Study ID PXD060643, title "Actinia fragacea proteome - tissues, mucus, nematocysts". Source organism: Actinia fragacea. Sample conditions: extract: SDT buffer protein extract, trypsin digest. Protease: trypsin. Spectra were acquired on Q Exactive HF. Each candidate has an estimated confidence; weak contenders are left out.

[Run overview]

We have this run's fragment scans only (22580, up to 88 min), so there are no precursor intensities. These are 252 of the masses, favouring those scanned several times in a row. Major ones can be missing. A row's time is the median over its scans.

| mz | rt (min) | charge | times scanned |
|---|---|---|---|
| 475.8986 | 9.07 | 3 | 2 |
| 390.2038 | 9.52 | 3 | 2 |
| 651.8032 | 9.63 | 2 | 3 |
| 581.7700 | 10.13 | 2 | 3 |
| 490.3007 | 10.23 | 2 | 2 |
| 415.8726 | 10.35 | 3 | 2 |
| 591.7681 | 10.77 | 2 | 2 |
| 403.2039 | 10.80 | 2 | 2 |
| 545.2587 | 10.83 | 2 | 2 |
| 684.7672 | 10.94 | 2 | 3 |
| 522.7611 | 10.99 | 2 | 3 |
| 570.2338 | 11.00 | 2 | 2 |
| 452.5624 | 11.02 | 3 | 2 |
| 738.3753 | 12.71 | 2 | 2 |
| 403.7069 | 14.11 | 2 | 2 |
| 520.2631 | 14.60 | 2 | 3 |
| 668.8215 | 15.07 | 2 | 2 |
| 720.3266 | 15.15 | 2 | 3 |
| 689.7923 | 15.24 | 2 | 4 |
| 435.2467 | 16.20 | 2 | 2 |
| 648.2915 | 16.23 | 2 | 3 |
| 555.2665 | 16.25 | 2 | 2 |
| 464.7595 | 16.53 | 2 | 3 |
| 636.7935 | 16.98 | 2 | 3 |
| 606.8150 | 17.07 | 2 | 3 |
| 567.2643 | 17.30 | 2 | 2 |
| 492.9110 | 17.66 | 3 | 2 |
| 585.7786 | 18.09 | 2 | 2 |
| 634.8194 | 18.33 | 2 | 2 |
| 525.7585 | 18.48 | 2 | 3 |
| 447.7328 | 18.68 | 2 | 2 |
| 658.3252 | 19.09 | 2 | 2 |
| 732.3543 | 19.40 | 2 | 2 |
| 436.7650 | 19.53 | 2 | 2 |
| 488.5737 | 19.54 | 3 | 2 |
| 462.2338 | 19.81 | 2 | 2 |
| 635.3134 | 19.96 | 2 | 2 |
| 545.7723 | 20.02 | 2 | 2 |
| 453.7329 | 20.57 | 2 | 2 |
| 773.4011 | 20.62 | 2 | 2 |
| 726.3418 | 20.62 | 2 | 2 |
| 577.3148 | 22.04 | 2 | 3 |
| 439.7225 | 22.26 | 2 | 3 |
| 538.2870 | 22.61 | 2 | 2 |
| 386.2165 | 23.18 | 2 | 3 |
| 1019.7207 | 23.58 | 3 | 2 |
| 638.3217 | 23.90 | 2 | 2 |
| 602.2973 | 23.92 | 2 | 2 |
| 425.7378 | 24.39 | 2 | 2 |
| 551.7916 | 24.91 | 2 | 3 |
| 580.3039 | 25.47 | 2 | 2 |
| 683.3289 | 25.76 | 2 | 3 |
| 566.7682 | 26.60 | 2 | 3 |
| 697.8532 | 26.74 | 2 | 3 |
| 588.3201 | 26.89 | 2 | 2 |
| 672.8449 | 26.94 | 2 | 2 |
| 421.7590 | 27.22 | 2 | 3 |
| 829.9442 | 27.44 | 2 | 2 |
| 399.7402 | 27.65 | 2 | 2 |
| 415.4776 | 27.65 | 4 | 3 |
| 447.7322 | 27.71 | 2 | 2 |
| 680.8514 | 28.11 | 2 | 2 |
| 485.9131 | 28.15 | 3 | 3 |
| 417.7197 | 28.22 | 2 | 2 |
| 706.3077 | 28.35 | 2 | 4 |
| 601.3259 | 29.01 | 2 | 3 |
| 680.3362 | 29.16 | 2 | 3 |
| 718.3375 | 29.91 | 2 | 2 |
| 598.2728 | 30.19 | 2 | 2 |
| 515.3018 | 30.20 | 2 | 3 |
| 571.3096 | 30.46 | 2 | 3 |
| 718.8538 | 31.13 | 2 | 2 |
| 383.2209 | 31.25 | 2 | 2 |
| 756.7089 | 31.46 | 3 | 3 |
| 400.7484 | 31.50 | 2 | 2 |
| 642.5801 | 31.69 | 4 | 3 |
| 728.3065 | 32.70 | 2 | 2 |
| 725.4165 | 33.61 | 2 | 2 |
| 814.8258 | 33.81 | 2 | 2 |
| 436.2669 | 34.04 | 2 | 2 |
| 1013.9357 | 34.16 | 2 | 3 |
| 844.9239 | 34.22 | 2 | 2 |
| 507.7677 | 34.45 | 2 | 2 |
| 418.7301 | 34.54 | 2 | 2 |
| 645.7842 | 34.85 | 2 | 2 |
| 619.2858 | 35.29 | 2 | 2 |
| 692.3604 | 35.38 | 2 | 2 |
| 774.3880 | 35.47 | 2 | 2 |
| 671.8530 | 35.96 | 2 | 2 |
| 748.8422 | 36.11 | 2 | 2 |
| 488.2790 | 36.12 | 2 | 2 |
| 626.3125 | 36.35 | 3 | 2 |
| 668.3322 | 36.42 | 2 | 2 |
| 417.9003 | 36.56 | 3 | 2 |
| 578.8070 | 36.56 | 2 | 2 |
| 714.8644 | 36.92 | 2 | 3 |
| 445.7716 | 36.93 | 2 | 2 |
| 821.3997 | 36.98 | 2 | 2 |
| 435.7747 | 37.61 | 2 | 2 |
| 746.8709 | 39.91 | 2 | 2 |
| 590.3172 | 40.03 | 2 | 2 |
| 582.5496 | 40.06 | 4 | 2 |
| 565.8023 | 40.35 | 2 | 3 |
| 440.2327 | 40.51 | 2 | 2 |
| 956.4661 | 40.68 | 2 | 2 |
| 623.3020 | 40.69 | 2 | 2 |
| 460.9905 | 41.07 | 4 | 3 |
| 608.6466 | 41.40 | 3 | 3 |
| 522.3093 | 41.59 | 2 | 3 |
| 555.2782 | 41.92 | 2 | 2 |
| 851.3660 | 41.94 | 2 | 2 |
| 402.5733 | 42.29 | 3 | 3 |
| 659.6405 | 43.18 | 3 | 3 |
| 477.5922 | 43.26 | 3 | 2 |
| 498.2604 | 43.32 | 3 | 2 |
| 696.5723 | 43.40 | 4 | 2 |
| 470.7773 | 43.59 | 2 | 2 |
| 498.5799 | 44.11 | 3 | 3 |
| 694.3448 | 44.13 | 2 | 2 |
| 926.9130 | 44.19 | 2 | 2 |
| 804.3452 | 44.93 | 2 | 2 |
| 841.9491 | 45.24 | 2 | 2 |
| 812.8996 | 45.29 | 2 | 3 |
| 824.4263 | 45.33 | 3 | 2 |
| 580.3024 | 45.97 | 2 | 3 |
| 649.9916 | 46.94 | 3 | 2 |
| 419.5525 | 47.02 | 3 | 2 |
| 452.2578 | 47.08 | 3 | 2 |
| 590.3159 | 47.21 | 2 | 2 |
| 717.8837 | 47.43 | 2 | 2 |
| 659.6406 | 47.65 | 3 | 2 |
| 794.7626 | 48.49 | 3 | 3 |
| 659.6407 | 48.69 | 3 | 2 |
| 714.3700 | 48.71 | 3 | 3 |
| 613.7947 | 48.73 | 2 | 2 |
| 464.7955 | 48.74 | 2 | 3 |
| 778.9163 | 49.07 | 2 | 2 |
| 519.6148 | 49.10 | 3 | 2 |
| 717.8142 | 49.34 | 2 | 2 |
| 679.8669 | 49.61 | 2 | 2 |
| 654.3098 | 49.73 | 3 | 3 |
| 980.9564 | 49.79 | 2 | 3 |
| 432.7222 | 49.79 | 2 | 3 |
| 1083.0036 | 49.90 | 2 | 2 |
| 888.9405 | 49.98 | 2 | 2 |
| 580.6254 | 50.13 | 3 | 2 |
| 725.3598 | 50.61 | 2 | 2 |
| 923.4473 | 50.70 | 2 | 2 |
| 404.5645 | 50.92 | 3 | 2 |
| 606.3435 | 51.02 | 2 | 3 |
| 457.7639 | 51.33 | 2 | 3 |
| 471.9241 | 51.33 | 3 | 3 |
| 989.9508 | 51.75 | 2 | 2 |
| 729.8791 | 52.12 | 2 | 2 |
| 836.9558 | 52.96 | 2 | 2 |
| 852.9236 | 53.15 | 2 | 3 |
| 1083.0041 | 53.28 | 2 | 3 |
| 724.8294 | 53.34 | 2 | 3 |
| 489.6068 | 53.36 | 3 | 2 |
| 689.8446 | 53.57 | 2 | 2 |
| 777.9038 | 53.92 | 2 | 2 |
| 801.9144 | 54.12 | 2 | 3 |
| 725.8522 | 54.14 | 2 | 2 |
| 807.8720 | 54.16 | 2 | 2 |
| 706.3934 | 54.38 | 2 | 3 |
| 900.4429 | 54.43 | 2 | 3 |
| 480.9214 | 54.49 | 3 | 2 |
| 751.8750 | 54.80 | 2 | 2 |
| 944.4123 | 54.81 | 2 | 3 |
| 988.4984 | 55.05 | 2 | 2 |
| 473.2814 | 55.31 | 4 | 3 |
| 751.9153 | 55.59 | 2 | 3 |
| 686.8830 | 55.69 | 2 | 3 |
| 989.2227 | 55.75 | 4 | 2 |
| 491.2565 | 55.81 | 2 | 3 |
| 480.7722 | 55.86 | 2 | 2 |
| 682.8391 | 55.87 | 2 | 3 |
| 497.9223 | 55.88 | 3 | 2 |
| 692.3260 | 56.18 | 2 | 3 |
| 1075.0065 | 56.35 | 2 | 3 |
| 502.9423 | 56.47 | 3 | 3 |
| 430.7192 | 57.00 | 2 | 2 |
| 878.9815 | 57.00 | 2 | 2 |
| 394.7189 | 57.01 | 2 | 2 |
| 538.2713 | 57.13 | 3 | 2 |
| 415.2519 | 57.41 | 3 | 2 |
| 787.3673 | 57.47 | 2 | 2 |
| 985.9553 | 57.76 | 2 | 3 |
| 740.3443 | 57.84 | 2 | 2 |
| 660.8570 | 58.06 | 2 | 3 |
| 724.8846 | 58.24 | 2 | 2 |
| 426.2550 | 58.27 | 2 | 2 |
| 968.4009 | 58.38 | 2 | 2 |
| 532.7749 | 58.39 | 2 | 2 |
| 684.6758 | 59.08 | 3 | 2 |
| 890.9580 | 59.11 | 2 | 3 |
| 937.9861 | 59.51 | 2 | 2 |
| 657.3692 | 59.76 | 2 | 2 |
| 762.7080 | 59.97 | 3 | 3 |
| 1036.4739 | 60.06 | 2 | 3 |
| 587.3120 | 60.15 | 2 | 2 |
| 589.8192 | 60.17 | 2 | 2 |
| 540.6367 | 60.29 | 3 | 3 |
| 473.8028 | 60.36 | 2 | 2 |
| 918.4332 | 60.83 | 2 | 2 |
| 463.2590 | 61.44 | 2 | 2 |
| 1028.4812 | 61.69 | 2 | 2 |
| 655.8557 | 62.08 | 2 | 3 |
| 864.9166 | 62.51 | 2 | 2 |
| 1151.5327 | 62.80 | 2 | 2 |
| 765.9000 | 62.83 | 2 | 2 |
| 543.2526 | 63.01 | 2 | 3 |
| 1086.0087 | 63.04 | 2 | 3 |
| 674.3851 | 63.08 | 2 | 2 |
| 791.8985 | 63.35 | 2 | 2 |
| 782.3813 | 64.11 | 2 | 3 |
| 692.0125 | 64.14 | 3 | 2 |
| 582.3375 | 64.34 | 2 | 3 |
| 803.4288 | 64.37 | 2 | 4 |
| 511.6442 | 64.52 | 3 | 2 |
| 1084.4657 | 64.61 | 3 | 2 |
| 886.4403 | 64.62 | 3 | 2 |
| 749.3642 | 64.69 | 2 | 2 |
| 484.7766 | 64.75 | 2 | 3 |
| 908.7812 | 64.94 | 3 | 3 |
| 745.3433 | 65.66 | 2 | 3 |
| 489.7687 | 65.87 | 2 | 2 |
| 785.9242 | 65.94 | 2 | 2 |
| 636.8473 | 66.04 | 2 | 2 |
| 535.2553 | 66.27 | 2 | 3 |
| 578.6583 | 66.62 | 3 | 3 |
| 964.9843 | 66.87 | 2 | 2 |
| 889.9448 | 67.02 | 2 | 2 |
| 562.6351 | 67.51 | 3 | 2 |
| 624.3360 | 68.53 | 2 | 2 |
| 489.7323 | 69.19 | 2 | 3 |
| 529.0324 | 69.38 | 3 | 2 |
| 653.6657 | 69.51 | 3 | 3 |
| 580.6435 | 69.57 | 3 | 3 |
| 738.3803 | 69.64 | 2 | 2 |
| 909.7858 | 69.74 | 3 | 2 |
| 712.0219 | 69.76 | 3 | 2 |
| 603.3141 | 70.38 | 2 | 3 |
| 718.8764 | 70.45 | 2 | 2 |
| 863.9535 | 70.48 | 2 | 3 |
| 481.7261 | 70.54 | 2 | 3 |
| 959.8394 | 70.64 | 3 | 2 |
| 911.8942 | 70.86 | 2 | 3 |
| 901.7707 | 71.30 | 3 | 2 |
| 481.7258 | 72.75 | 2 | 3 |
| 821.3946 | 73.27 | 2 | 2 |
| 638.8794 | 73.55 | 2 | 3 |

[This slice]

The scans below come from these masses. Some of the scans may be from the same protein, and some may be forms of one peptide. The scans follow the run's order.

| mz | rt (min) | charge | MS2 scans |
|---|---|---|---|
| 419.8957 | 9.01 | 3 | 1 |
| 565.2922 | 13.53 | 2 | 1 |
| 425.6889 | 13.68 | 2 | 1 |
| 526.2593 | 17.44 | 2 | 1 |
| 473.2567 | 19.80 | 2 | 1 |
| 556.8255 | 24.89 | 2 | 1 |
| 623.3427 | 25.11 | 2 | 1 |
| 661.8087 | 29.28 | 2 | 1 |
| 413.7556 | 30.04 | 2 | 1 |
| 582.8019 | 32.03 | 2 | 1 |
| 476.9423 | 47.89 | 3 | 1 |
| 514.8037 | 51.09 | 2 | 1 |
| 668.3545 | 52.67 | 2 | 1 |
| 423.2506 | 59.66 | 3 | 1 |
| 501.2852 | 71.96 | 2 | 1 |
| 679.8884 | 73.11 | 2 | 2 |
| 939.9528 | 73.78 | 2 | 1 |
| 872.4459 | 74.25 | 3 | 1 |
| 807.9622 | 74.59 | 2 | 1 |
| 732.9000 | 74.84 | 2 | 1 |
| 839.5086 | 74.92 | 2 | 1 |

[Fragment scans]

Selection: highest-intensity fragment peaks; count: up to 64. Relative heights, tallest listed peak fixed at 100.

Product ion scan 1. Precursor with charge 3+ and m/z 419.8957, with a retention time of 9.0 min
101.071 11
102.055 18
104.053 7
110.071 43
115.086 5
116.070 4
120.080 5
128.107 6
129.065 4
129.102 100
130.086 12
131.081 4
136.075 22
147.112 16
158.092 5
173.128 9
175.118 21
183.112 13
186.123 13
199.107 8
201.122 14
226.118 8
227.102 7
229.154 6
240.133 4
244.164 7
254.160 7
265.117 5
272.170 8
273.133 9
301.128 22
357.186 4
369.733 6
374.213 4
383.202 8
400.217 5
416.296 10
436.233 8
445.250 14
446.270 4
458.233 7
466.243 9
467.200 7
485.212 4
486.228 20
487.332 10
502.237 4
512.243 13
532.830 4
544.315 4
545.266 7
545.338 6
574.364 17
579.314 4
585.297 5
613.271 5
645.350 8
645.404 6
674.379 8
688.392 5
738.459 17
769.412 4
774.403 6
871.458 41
Best match: HYPSQASALRK (99%)
Protein: Eukaryotic translation initiation factor 5A (LOC116291404, A0A6P8HHL6, Actinia tenebrosa)
Ion assignments: 101.071: imm. Q, 110.071: imm. H, 129.102: y1-H2O, 130.086: y1-NH3, 136.075: imm. Y, 147.112: y1, 273.133: a2, 301.128: b2, 416.296: y3, 467.200: b4-H2O, 485.212: b4, 487.332: y4, 574.364: y5, 613.271: b5, 645.404: y6

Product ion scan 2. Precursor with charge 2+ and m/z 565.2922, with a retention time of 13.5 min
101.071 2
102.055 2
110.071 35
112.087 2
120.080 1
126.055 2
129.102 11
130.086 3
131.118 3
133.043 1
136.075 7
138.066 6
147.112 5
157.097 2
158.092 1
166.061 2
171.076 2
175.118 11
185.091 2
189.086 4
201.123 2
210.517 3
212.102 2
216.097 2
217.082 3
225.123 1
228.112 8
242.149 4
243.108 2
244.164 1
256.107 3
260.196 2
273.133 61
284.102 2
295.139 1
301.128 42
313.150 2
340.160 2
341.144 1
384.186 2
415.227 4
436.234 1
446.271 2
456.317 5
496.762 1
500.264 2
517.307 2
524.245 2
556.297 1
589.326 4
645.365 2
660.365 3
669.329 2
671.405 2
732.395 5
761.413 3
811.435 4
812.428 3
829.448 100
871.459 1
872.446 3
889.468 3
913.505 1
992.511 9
Compared with scan 1, the neutral mass is about 128.10 Da lighter. Recurring here: that scan's b2. Shifted by that mass: that scan's y5 to 446.271 (y4 here), y6 to 517.307 (y5 here).
Best match: HYPSQASALR (99%)
Protein: Eukaryotic translation initiation factor 5A (LOC116291404, A0A6P8HHL6, Actinia tenebrosa)
Ion assignments: 101.071: imm. Q, 110.071: imm. H, 112.087: imm. R-NH3, 136.075: imm. Y, 157.097: internal PS-CO, 158.092: y1-NH3, 175.118: y1, 185.091: internal PS, 216.097: internal SQ, 273.133: a2, 295.139: internal PSQ-H2O, 301.128: b2, 313.150: internal PSQ, 384.186: internal PSQA, 415.227: y8++, 446.271: y4, 496.762: y9++, 517.307: y5, 645.365: y6, 732.395: y7, 811.435: y8-H2O, 812.428: y8-NH3, 829.448: y8, 992.511: y9

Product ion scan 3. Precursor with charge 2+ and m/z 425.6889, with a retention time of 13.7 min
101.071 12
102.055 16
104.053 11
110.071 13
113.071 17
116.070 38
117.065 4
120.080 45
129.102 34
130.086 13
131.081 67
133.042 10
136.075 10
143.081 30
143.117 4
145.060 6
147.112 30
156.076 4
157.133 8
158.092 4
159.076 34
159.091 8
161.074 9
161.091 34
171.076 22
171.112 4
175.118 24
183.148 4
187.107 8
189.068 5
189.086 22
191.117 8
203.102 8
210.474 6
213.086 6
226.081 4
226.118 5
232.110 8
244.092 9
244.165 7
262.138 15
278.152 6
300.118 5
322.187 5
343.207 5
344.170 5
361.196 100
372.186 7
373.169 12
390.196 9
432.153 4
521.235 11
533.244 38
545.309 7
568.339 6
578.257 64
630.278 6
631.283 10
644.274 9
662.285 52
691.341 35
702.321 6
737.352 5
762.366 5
Best match: STEGDWR (95%)
Protein: Dynein axonemal light chain 1 (LOC116297538, A0A6P8I1M7, Actinia tenebrosa)
Ion assignments: 102.055: imm. E, 158.092: y1-NH3, 159.091: imm. W, 161.091: a2, 171.076: b2-H2O, 175.118: y1, 189.086: b2, 300.118: b3-H2O, 344.170: y2-NH3, 361.196: y2, 373.169: y6-H2O++, 533.244: y4, 644.274: y5-H2O, 662.285: y5

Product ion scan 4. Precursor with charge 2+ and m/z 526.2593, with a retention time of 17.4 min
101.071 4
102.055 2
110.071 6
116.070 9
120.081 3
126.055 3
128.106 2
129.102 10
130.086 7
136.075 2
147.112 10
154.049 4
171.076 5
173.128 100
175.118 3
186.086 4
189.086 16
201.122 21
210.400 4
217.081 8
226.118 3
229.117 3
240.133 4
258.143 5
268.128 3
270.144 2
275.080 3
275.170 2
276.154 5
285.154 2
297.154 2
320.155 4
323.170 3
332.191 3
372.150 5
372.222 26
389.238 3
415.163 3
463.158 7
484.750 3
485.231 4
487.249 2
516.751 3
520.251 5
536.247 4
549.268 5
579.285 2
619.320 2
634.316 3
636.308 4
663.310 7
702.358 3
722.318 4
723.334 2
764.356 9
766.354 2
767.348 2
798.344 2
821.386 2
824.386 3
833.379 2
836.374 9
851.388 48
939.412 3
Best match: SLSTNC(cam)IEK (99%)
Protein: Dynein axonemal light chain 1 (LOC116297538, A0A6P8I1M7, Actinia tenebrosa)
Ion assignments: 102.055: imm. E, 129.102: y1-H2O, 130.086: y1-NH3, 147.112: y1, 171.076: internal ST-H2O, 173.128: a2, 189.086: internal ST, 201.122: b2, 258.143: y2-H2O, 270.144: b3-H2O, 275.080: internal NC(cam), 276.154: y2, 389.238: y3, 463.158: internal STNC(cam), 485.231: b5-H2O, 549.268: y4, 663.310: y5, 764.356: y6, 833.379: y7-H2O, 851.388: y7

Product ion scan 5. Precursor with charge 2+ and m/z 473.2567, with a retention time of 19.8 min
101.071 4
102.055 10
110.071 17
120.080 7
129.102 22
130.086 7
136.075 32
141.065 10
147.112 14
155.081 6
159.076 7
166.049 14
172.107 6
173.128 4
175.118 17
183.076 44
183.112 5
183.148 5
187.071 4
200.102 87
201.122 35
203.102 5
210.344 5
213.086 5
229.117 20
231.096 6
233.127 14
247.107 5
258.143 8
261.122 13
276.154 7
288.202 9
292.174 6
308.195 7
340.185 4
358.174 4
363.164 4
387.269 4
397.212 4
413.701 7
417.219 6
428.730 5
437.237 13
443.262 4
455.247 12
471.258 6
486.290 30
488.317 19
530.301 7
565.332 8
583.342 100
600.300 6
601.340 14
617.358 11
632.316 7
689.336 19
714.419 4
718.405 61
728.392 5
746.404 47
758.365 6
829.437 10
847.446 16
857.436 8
Best match: AQYPPIEK (99%)
Protein: Dynein axonemal light chain 1 (LOC116297538, A0A6P8I1M7, Actinia tenebrosa)
Ion assignments: 101.071: imm. Q, 102.055: imm. E, 129.102: y1-H2O, 130.086: y1-NH3, 136.075: imm. Y, 147.112: y1, 172.107: a2, 183.076: b2-NH3, 200.102: b2, 233.127: internal YP-CO, 258.143: y2-H2O, 261.122: internal YP, 276.154: y2, 292.174: y5++, 308.195: internal PPI, 340.185: internal PIE, 358.174: internal YPP, 363.164: b3, 428.730: y7-H2O++, 437.237: internal PPIE, 471.258: internal YPPI, 486.290: y4, 565.332: y5-H2O, 583.342: y5, 728.392: y6-H2O, 746.404: y6, 857.436: y7-NH3

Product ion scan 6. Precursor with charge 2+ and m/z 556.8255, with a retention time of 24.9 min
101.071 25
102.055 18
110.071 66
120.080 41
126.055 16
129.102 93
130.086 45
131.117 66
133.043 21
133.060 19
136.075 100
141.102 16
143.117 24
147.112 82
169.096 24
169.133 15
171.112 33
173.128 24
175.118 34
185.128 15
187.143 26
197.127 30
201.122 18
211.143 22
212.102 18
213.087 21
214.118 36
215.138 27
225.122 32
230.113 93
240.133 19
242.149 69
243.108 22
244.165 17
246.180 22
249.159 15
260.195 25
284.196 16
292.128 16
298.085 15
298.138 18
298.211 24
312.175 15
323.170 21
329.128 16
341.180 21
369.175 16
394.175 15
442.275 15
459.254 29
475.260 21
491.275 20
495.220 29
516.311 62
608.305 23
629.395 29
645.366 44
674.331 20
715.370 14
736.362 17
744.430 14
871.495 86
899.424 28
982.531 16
Best match: LQNQIGNVVK (99%)
Protein: Cullin-associated NEDD8-dissociated protein 1-like isoform X1 (LOC116298808, A0A6P8I7D8, Actinia tenebrosa)
Ion assignments: 101.071: imm. Q, 129.102: y1-H2O, 130.086: y1-NH3, 147.112: y1, 225.122: b2-NH3, 242.149: b2, 246.180: y2, 516.311: y5, 629.395: y6, 871.495: y8, 982.531: y9-NH3

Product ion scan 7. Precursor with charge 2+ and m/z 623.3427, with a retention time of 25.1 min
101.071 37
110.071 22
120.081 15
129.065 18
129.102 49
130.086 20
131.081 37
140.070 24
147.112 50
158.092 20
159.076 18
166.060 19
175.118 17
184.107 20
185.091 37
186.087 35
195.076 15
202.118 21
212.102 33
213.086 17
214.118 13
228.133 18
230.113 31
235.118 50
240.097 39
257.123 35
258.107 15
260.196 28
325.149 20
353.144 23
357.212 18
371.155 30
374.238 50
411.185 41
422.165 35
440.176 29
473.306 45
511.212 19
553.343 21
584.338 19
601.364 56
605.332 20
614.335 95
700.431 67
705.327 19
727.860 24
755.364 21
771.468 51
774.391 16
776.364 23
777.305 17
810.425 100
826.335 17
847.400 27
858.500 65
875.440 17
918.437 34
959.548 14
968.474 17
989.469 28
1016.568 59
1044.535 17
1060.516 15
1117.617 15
Best match: QTGTSAVQVNLK (99%)
Protein: Uncharacterized protein LOC116303578 (LOC116303578, A0A6P8IQ28, Actinia tenebrosa)
Ion assignments: 101.071: a1, 129.102: y1-H2O, 130.086: y1-NH3, 131.081: internal TG-CO, 147.112: y1, 159.076: internal TG, 202.118: a2, 212.102: b2-H2O, 213.086: b2-NH3, 214.118: internal VN, 228.133: internal VQ, 230.113: b2, 260.196: y2, 357.212: y3-NH3, 371.155: b4-NH3, 374.238: y3, 473.306: y4, 584.338: y5-NH3, 601.364: y5, 614.335: parent-H2O++, 700.431: y6, 755.364: b8-H2O, 771.468: y7, 858.500: y8, 959.548: y9, 968.474: b10-H2O, 1016.568: y10, 1117.617: y11

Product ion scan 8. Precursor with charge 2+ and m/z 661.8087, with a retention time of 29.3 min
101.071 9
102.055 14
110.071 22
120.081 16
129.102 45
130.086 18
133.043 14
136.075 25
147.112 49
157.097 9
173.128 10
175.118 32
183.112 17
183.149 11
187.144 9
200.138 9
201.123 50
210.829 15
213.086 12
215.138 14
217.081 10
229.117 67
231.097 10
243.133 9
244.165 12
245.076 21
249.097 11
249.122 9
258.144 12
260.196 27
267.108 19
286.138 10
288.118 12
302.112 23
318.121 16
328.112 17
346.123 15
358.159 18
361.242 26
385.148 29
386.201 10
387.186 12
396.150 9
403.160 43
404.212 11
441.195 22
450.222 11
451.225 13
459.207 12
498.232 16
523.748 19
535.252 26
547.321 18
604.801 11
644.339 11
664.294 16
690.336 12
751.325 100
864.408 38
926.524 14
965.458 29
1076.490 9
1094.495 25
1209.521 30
Best match: IDETISEMQEK (99%)
Protein: Leucine-rich PPR motif-containing protein, mitochondrial-like (LOC116300072, A0A6P8IET1, Actinia tenebrosa)
Ion assignments: 101.071: imm. Q, 102.055: imm. E, 129.102: y1-H2O, 130.086: y1-NH3, 147.112: y1, 187.144: internal TI-CO, 201.123: a2, 213.086: internal ET-H2O, 215.138: internal TI, 217.081: internal SE, 229.117: b2, 231.097: internal ET, 245.076: internal DE, 258.144: y2-H2O, 328.112: internal DET-H2O, 346.123: internal DET, 358.159: b3, 386.201: y3-H2O, 387.186: y3-NH3, 404.212: y3, 441.195: b4-H2O, 459.207: b4, 535.252: y4, 664.294: y5, 751.325: y6, 864.408: y7, 965.458: y8, 1076.490: y9-H2O, 1094.495: y9, 1209.521: y10

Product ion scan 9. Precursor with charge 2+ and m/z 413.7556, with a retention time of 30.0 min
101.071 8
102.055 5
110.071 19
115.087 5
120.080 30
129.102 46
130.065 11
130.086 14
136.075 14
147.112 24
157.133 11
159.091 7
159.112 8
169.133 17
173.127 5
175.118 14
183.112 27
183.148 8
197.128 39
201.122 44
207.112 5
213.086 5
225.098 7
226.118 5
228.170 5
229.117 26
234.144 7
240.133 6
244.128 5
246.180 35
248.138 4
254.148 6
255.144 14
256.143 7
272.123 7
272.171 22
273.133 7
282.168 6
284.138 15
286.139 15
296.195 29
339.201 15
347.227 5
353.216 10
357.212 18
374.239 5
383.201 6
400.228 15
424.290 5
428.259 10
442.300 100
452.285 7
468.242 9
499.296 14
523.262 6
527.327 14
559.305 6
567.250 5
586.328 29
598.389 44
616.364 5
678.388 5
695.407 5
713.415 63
Best match: LDGVPVVK (90%)
Protein: Dynein axonemal light chain 1 (LOC116297538, A0A6P8I1M7, Actinia tenebrosa)
Ion assignments: 129.102: y1-H2O, 130.086: y1-NH3, 147.112: y1, 201.122: a2, 228.170: y2-H2O, 229.117: b2, 246.180: y2, 254.148: internal GVP, 272.123: internal DGV, 286.139: b3, 296.195: internal VPV, 353.216: internal GVPV, 357.212: y7++, 424.290: y4-H2O, 442.300: y4, 598.389: y6, 695.407: y7-H2O, 713.415: y7

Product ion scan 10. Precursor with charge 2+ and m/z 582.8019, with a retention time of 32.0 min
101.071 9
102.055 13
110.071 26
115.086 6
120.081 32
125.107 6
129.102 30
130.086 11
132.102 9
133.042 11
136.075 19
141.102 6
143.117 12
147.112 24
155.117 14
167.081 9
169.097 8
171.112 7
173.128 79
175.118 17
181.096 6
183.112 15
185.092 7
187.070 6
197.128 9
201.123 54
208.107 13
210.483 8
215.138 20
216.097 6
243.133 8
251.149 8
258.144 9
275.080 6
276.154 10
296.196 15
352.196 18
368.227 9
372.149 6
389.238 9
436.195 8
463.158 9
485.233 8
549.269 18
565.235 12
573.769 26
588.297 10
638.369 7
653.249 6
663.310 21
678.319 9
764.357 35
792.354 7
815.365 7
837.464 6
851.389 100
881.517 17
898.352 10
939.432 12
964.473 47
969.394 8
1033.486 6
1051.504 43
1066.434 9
Relative to scan 4, this peptide measures about 113.09 Da heavier. Shared peaks include scan 4's y1, y2, y3, y4, y5, y6 and y7.
Best match: LSLSTNC(cam)IEK (99%)
Protein: Dynein axonemal light chain 1 (LOC116297538, A0A6P8I1M7, Actinia tenebrosa)
Ion assignments: 102.055: imm. E, 129.102: y1-H2O, 130.086: y1-NH3, 133.042: imm. C(cam), 147.112: y1, 173.128: a2, 183.112: b2-H2O, 201.123: b2, 215.138: internal IE-CO, 216.097: internal TN, 243.133: internal IE, 258.144: y2-H2O, 275.080: internal NC(cam), 276.154: y2, 296.196: b3-H2O, 389.238: y3, 463.158: internal STNC(cam), 549.269: y4, 663.310: y5, 764.357: y6, 851.389: y7, 964.473: y8, 1033.486: y9-H2O, 1051.504: y9

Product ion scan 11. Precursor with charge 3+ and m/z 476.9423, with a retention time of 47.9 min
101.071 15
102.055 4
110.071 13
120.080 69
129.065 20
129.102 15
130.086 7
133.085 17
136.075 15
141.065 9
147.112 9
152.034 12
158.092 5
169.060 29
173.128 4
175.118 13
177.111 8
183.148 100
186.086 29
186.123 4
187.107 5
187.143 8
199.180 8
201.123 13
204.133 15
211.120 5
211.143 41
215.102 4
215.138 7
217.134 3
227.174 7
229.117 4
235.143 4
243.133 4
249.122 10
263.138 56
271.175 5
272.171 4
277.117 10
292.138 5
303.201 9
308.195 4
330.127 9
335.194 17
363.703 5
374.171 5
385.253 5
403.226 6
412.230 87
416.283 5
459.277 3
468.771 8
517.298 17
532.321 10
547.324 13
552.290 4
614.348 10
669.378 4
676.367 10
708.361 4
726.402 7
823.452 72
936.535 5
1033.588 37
Best match: GQPIPLPGHFLPR (99%)
Protein: Testican-3-like (LOC116297611, A0A6P8I9D4, Actinia tenebrosa)
Ion assignments: 101.071: imm. Q, 110.071: imm. H, 120.080: imm. F, 158.092: a2, 169.060: b2-NH3, 175.118: y1, 183.148: internal PI-CO, 186.086: b2, 211.143: internal PI, 272.171: y2, 292.138: internal PGH, 308.195: internal PIP, 335.194: y5++, 363.703: y6++, 385.253: y3, 412.230: y7++, 468.771: y8++, 517.298: y9++, 532.321: y4, 552.290: internal PGHFL, 669.378: y5, 726.402: y6, 823.452: y7, 936.535: y8, 1033.588: y9

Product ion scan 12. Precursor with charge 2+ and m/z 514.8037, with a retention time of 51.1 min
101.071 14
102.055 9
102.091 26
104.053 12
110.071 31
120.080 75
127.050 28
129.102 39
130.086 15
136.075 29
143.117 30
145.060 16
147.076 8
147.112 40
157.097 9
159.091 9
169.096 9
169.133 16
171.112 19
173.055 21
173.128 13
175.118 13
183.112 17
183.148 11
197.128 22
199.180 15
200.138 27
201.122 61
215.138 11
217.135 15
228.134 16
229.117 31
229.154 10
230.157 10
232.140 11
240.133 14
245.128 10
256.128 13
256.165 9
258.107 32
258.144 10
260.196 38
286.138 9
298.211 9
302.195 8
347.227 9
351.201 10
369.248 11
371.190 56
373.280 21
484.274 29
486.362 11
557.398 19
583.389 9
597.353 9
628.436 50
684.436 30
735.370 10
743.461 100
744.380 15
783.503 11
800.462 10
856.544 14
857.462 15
Best match: GDIDAALILK (99%)
Protein: Leucine-rich PPR motif-containing protein, mitochondrial-like (LOC116300072, A0A6P8IET1, Actinia tenebrosa)
Ion assignments: 129.102: y1-H2O, 130.086: y1-NH3, 145.060: a2, 147.112: y1, 173.055: b2, 256.165: internal AAL, 258.107: internal DAA, 258.144: a3, 260.196: y2, 286.138: b3, 298.211: internal ALI, 369.248: internal AALI, 371.190: internal IDAA, 373.280: y3, 486.362: y4, 557.398: y5, 628.436: y6, 743.461: y7, 856.544: y8

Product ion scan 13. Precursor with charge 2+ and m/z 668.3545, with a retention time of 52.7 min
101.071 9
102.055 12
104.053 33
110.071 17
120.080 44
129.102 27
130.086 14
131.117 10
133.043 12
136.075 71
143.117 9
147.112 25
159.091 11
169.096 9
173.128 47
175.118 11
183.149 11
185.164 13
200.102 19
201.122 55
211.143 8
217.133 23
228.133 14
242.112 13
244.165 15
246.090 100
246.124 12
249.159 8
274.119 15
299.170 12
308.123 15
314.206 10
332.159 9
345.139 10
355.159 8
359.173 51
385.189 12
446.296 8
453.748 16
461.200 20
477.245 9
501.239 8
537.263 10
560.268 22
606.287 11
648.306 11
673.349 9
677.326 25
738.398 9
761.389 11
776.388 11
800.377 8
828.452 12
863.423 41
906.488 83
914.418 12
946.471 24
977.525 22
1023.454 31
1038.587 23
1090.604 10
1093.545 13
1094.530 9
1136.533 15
Best match: MNLAPAYEVLSK (99%)
Protein: Endoglycoceramidase-like (LOC116296702, A0A6P8HZA8, Actinia tenebrosa)
Ion assignments: 102.055: imm. E, 104.053: imm. M, 129.102: y1-H2O, 130.086: y1-NH3, 136.075: imm. Y, 147.112: y1, 246.090: b2, 299.170: internal NLA, 332.159: internal PAY, 359.173: b3, 446.296: y4, 453.748: y8++, 461.200: internal PAYE, 560.268: internal PAYEV, 673.349: internal PAYEVL, 738.398: y6, 906.488: y8, 977.525: y9, 1090.604: y10

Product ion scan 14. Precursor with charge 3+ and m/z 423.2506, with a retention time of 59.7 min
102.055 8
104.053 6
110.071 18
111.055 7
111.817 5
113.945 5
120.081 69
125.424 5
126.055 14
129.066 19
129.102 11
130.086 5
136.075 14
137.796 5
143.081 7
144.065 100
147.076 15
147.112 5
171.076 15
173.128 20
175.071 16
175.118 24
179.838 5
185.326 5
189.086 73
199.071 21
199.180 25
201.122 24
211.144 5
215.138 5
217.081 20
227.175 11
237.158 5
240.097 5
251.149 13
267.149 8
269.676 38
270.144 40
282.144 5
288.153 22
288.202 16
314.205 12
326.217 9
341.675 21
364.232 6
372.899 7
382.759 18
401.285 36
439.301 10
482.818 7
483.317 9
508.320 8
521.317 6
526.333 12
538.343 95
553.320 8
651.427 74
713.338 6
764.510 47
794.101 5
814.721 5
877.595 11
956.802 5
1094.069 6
Best match: DTSSLLIHLIR (99%)
Protein: Leucine-rich PPR motif-containing protein, mitochondrial-like (LOC116300072, A0A6P8IET1, Actinia tenebrosa)
Ion assignments: 110.071: imm. H, 147.076: internal SS-CO, 173.128: internal SL-CO, 175.071: internal SS, 175.118: y1, 189.086: a2, 199.071: b2-H2O, 199.180: internal LL-CO, 201.122: internal SL, 217.081: b2, 227.175: internal LL, 251.149: internal IH, 269.676: y4++, 270.144: internal SSL-H2O, 288.153: internal SSL, 288.202: y2, 314.205: internal SLL, 326.217: y5++, 364.232: internal LIH, 382.759: y6++, 401.285: y3, 439.301: y7++, 482.818: y8++, 521.317: y4-NH3, 526.333: y9++, 538.343: y4, 651.427: y5, 764.510: y6, 877.595: y7

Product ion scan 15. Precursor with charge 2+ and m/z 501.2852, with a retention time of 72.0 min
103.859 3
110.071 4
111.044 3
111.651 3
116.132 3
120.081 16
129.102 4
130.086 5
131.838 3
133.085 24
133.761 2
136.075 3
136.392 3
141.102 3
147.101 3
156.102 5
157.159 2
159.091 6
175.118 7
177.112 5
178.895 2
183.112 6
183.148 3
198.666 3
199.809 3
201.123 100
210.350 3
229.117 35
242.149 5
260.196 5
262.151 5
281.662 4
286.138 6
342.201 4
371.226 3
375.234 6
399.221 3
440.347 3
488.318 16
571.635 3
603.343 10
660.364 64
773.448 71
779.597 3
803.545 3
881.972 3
Best match: DILGDLLSR (99%)
Protein: Cullin-associated NEDD8-dissociated protein 1-like isoform X1 (LOC116298808, A0A6P8I7D8, Actinia tenebrosa)
Ion assignments: 175.118: y1, 201.123: a2, 229.117: b2, 262.151: y2, 286.138: internal LGD, 342.201: b3, 371.226: a4, 375.234: y3, 399.221: b4, 488.318: y4, 603.343: y5, 660.364: y6, 773.448: y7

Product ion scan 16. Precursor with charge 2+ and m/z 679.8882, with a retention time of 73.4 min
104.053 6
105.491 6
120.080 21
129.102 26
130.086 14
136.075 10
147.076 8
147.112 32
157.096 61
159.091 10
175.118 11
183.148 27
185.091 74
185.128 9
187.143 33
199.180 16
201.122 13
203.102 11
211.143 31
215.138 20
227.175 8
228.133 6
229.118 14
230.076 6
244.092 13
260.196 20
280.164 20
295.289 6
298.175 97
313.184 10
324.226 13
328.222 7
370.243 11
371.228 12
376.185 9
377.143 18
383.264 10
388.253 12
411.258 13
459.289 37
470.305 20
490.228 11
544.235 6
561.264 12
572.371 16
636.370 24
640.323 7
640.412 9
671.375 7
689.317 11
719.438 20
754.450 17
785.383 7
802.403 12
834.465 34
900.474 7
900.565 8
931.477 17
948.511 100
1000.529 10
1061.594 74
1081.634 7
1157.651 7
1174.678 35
Best match: SPLLNDFLAQIK (99%)
Protein: Cullin-associated NEDD8-dissociated protein 1-like isoform X1 (LOC116298808, A0A6P8I7D8, Actinia tenebrosa)
Ion assignments: 120.080: imm. F, 129.102: y1-H2O, 130.086: y1-NH3, 147.112: y1, 157.096: a2, 183.148: internal PL-CO, 185.091: b2, 185.128: internal LA, 199.180: internal LL-CO, 211.143: internal PL, 227.175: internal LL, 228.133: internal LN, 230.076: internal ND, 260.196: y2, 280.164: b3-H2O, 298.175: b3, 313.184: internal LAQ, 324.226: internal PLL, 370.243: y3-H2O, 371.228: y3-NH3, 376.185: internal DFL, 377.143: internal NDF, 383.264: a4, 388.253: y3, 411.258: b4, 459.289: y4, 490.228: internal LNDF, 572.371: y5, 636.370: y11++, 640.323: b6, 671.375: parent-NH3++, 719.438: y6, 834.465: y7, 900.474: b8, 931.477: y8-NH3, 948.511: y8, 1061.594: y9, 1157.651: y10-NH3, 1174.678: y10

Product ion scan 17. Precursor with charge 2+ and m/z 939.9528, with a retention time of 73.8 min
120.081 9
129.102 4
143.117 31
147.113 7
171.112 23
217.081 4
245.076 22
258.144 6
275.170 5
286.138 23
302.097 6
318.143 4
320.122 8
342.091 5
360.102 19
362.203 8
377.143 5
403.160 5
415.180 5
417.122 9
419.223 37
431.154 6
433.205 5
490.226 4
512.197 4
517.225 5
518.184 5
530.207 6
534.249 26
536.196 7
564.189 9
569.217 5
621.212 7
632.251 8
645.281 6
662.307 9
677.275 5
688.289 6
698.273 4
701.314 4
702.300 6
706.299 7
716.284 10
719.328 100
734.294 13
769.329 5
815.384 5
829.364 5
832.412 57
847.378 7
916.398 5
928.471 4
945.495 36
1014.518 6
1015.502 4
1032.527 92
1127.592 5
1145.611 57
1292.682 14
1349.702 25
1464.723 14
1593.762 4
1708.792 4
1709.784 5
Best match: GIDEDGFLSLLGQDGSQK (99%)
Protein: Eukaryotic translation initiation factor 5A (LOC116291404, A0A6P8HHL6, Actinia tenebrosa)
Ion assignments: 120.081: imm. F, 129.102: y1-H2O, 143.117: a2, 147.113: y1, 171.112: b2, 217.081: internal DE-CO, 245.076: internal DE, 258.144: a3, 275.170: y2, 286.138: b3, 302.097: internal EDG, 320.122: internal DGF, 342.091: internal DED-H2O, 360.102: internal DED, 362.203: y3, 415.180: b4, 417.122: internal DEDG, 419.223: y4, 433.205: internal DGFL, 512.197: b5-H2O, 517.225: y5-NH3, 530.207: b5, 534.249: y5, 569.217: b6-H2O, 645.281: y6-NH3, 662.307: y6, 701.314: y7-H2O, 702.300: y7-NH3, 706.299: a7, 716.284: b7-H2O, 719.328: y7, 734.294: b7, 815.384: y8-NH3, 829.364: b8-H2O, 832.412: y8, 847.378: b8, 916.398: b9-H2O, 928.471: y9-NH3, 945.495: y9, 1014.518: y10-H2O, 1015.502: y10-NH3, 1032.527: y10, 1127.592: y11-H2O, 1145.611: y11, 1292.682: y12, 1349.702: y13, 1464.723: y14, 1593.762: y15, 1708.792: y16, 1709.784: y16 isotope

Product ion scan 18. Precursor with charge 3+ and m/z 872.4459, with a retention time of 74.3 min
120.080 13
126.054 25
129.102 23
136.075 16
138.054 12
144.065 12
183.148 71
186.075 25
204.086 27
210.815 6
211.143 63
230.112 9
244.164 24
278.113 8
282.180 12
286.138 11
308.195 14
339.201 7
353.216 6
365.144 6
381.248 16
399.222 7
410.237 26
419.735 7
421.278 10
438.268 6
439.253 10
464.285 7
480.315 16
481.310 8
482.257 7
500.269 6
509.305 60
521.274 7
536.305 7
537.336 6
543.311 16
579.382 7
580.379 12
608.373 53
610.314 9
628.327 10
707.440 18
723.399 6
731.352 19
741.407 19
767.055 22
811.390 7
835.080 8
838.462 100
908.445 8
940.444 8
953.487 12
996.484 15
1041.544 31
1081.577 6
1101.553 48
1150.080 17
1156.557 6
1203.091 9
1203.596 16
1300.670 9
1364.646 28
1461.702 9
Best match: unidentified

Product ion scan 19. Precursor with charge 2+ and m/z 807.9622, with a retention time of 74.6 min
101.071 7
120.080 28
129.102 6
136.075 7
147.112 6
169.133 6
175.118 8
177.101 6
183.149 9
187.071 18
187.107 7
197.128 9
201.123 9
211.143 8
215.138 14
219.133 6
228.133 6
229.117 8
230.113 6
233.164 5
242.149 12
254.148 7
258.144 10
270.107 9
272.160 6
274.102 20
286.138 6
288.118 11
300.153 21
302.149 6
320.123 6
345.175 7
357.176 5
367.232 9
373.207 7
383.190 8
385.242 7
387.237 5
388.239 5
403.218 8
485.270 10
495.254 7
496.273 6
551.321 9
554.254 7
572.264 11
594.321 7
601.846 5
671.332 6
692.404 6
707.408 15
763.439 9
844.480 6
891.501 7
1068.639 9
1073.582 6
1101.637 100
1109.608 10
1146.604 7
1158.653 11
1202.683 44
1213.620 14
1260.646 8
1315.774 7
Best match: EGLITPLQAYQLLR (95%)
Protein: Leucine-rich PPR motif-containing protein, mitochondrial-like (LOC116300072, A0A6P8IET1, Actinia tenebrosa)
Ion assignments: 101.071: imm. Q, 136.075: imm. Y, 175.118: y1, 187.071: b2, 272.160: a3, 300.153: b3, 385.242: internal GLIT, 496.273: b5-H2O, 551.321: y9++, 601.846: y10++, 692.404: y5, 763.439: y6, 891.501: y7, 1101.637: y9, 1202.683: y10, 1315.774: y11

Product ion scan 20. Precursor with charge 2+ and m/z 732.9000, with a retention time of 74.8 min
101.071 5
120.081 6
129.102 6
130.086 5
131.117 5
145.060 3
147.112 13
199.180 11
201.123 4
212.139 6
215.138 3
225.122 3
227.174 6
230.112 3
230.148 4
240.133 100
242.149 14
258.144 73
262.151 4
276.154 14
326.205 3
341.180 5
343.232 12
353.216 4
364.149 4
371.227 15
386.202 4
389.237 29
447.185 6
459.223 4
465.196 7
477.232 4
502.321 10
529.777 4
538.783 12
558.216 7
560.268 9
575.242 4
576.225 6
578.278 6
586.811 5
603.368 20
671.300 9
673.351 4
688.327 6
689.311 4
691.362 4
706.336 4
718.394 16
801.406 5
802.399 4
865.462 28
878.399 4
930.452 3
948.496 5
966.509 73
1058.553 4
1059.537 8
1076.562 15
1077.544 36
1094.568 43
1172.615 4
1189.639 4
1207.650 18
Best match: GSLLQTFDTILEK (99%)
Protein: Leucine-rich PPR motif-containing protein, mitochondrial-like (LOC116300072, A0A6P8IET1, Actinia tenebrosa)
Ion assignments: 101.071: imm. Q, 120.081: imm. F, 129.102: y1-H2O, 130.086: y1-NH3, 145.060: b2, 147.112: y1, 199.180: internal LL-CO, 201.123: internal SL, 215.138: internal TI, 227.174: internal LL, 230.112: internal QT, 230.148: a3, 240.133: b3-H2O, 242.149: internal LQ, 258.144: b3, 276.154: y2, 343.232: a4, 353.216: b4-H2O, 364.149: internal TFD, 371.227: b4, 389.237: y3, 465.196: internal TFDT, 477.232: internal FDTI, 502.321: y4, 538.783: y9-H2O++, 603.368: y5, 718.394: y6, 865.462: y7, 948.496: y8-H2O, 966.509: y8, 1058.553: b10-H2O, 1059.537: b10-NH3, 1076.562: b10, 1077.544: y9-NH3, 1094.568: y9, 1172.615: b11-NH3, 1189.639: b11, 1207.650: y10

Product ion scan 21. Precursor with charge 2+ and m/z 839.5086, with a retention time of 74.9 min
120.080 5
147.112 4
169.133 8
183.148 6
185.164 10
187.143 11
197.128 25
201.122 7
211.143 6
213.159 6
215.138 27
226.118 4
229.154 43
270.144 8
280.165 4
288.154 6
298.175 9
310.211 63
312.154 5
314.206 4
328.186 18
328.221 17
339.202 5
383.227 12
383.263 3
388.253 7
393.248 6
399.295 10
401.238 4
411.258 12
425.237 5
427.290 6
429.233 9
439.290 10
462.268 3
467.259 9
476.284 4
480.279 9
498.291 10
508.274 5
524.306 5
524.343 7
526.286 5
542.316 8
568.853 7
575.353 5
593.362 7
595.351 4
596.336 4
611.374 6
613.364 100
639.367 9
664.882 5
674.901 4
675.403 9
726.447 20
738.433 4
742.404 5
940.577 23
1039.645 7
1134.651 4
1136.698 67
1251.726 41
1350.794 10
Best match: LTLVDPVTLLPQLQK (99%)
Protein: Cullin-associated NEDD8-dissociated protein 1-like isoform X1 (LOC116298808, A0A6P8I7D8, Actinia tenebrosa)
Ion assignments: 147.112: y1, 183.148: internal LP-CO, 185.164: internal LV-CO, 187.143: a2, 197.128: b2-H2O, 201.122: internal VT, 211.143: internal LP, 213.159: internal LV, 215.138: b2, 226.118: internal PQ, 280.165: internal PVT-H2O, 298.175: internal PVT, 310.211: b3-H2O, 312.154: internal VDP, 314.206: internal TLV, 328.186: internal LVD, 328.221: b3, 339.202: internal LPQ, 388.253: y3, 399.295: a4, 411.258: internal PVTL, 425.237: internal LVDP, 427.290: b4, 429.233: internal TLVD, 467.259: internal PQLQ, 524.306: b5-H2O, 524.343: internal PVTLL, 542.316: b5, 568.853: y10++, 596.336: y5-NH3, 611.374: a6, 613.364: y5, 639.367: b6, 726.447: y6, 738.433: b7, 940.577: y8, 1039.645: y9, 1136.698: y10, 1251.726: y11, 1350.794: y12

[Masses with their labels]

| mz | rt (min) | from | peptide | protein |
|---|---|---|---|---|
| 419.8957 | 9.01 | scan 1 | HYPSQASALRK | Eukaryotic translation initiation factor 5A (A0A6P8HHL6) |
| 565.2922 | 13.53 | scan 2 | HYPSQASALR | Eukaryotic translation initiation factor 5A (A0A6P8HHL6) |
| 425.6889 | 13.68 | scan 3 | STEGDWR | Dynein axonemal light chain 1 (A0A6P8I1M7) |
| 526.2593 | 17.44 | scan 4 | SLSTNC(cam)IEK | Dynein axonemal light chain 1 (A0A6P8I1M7) |
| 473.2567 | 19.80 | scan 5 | AQYPPIEK | Dynein axonemal light chain 1 (A0A6P8I1M7) |
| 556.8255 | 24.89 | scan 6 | LQNQIGNVVK | Cullin-associated NEDD8-dissociated protein 1-like isoform X1 (A0A6P8I7D8) |
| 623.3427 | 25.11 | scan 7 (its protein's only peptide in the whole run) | QTGTSAVQVNLK | Uncharacterized protein LOC116303578 (A0A6P8IQ28) (rests on one peptide) |
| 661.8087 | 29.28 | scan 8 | IDETISEMQEK | Leucine-rich PPR motif-containing protein, mitochondrial-like (A0A6P8IET1) |
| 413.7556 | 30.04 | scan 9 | LDGVPVVK | Dynein axonemal light chain 1 (A0A6P8I1M7) |
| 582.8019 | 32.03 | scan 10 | LSLSTNC(cam)IEK | Dynein axonemal light chain 1 (A0A6P8I1M7) |
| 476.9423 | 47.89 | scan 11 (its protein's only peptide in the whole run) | GQPIPLPGHFLPR | Testican-3-like (A0A6P8I9D4) (rests on one peptide) |
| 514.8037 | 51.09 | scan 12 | GDIDAALILK | Leucine-rich PPR motif-containing protein, mitochondrial-like (A0A6P8IET1) |
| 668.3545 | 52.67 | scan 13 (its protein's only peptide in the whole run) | MNLAPAYEVLSK | Endoglycoceramidase-like (A0A6P8HZA8) (rests on one peptide) |
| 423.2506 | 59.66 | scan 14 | DTSSLLIHLIR | Leucine-rich PPR motif-containing protein, mitochondrial-like (A0A6P8IET1) |
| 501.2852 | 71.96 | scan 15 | DILGDLLSR | Cullin-associated NEDD8-dissociated protein 1-like isoform X1 (A0A6P8I7D8) |
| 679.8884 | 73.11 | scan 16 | SPLLNDFLAQIK | Cullin-associated NEDD8-dissociated protein 1-like isoform X1 (A0A6P8I7D8) |
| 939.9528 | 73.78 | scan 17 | GIDEDGFLSLLGQDGSQK | Eukaryotic translation initiation factor 5A (A0A6P8HHL6) |
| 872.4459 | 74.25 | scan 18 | unlabelled | - |
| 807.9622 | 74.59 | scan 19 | EGLITPLQAYQLLR | Leucine-rich PPR motif-containing protein, mitochondrial-like (A0A6P8IET1) |
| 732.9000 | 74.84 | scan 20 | GSLLQTFDTILEK | Leucine-rich PPR motif-containing protein, mitochondrial-like (A0A6P8IET1) |
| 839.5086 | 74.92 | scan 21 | LTLVDPVTLLPQLQK | Cullin-associated NEDD8-dissociated protein 1-like isoform X1 (A0A6P8I7D8) |

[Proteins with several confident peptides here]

- Scans 1, 2 and 17: 3 peptides of Eukaryotic translation initiation factor 5A (LOC116291404, A0A6P8HHL6, Actinia tenebrosa). These scans cover residues 15-25 and 91-108 of its 154 residues.
- Scans 3, 4, 5, 9 and 10: 5 peptides of Dynein axonemal light chain 1 (LOC116297538, A0A6P8I1M7, Actinia tenebrosa). These scans cover residues 32-39, 53-62, 157-163 and 176-183 of its 192 residues.
- Scans 6, 15, 16 and 21: 4 peptides of Cullin-associated NEDD8-dissociated protein 1-like isoform X1 (LOC116298808, A0A6P8I7D8, Actinia tenebrosa). These scans cover residues 154-162, 425-434, 961-975 and 1195-1206 of its 1231 residues.
- Scans 8, 12, 14, 19 and 20: 5 peptides of Leucine-rich PPR motif-containing protein, mitochondrial-like (LOC116300072, A0A6P8IET1, Actinia tenebrosa). These scans cover residues 113-139, 297-307, 360-369 and 984-994 of its 1095 residues.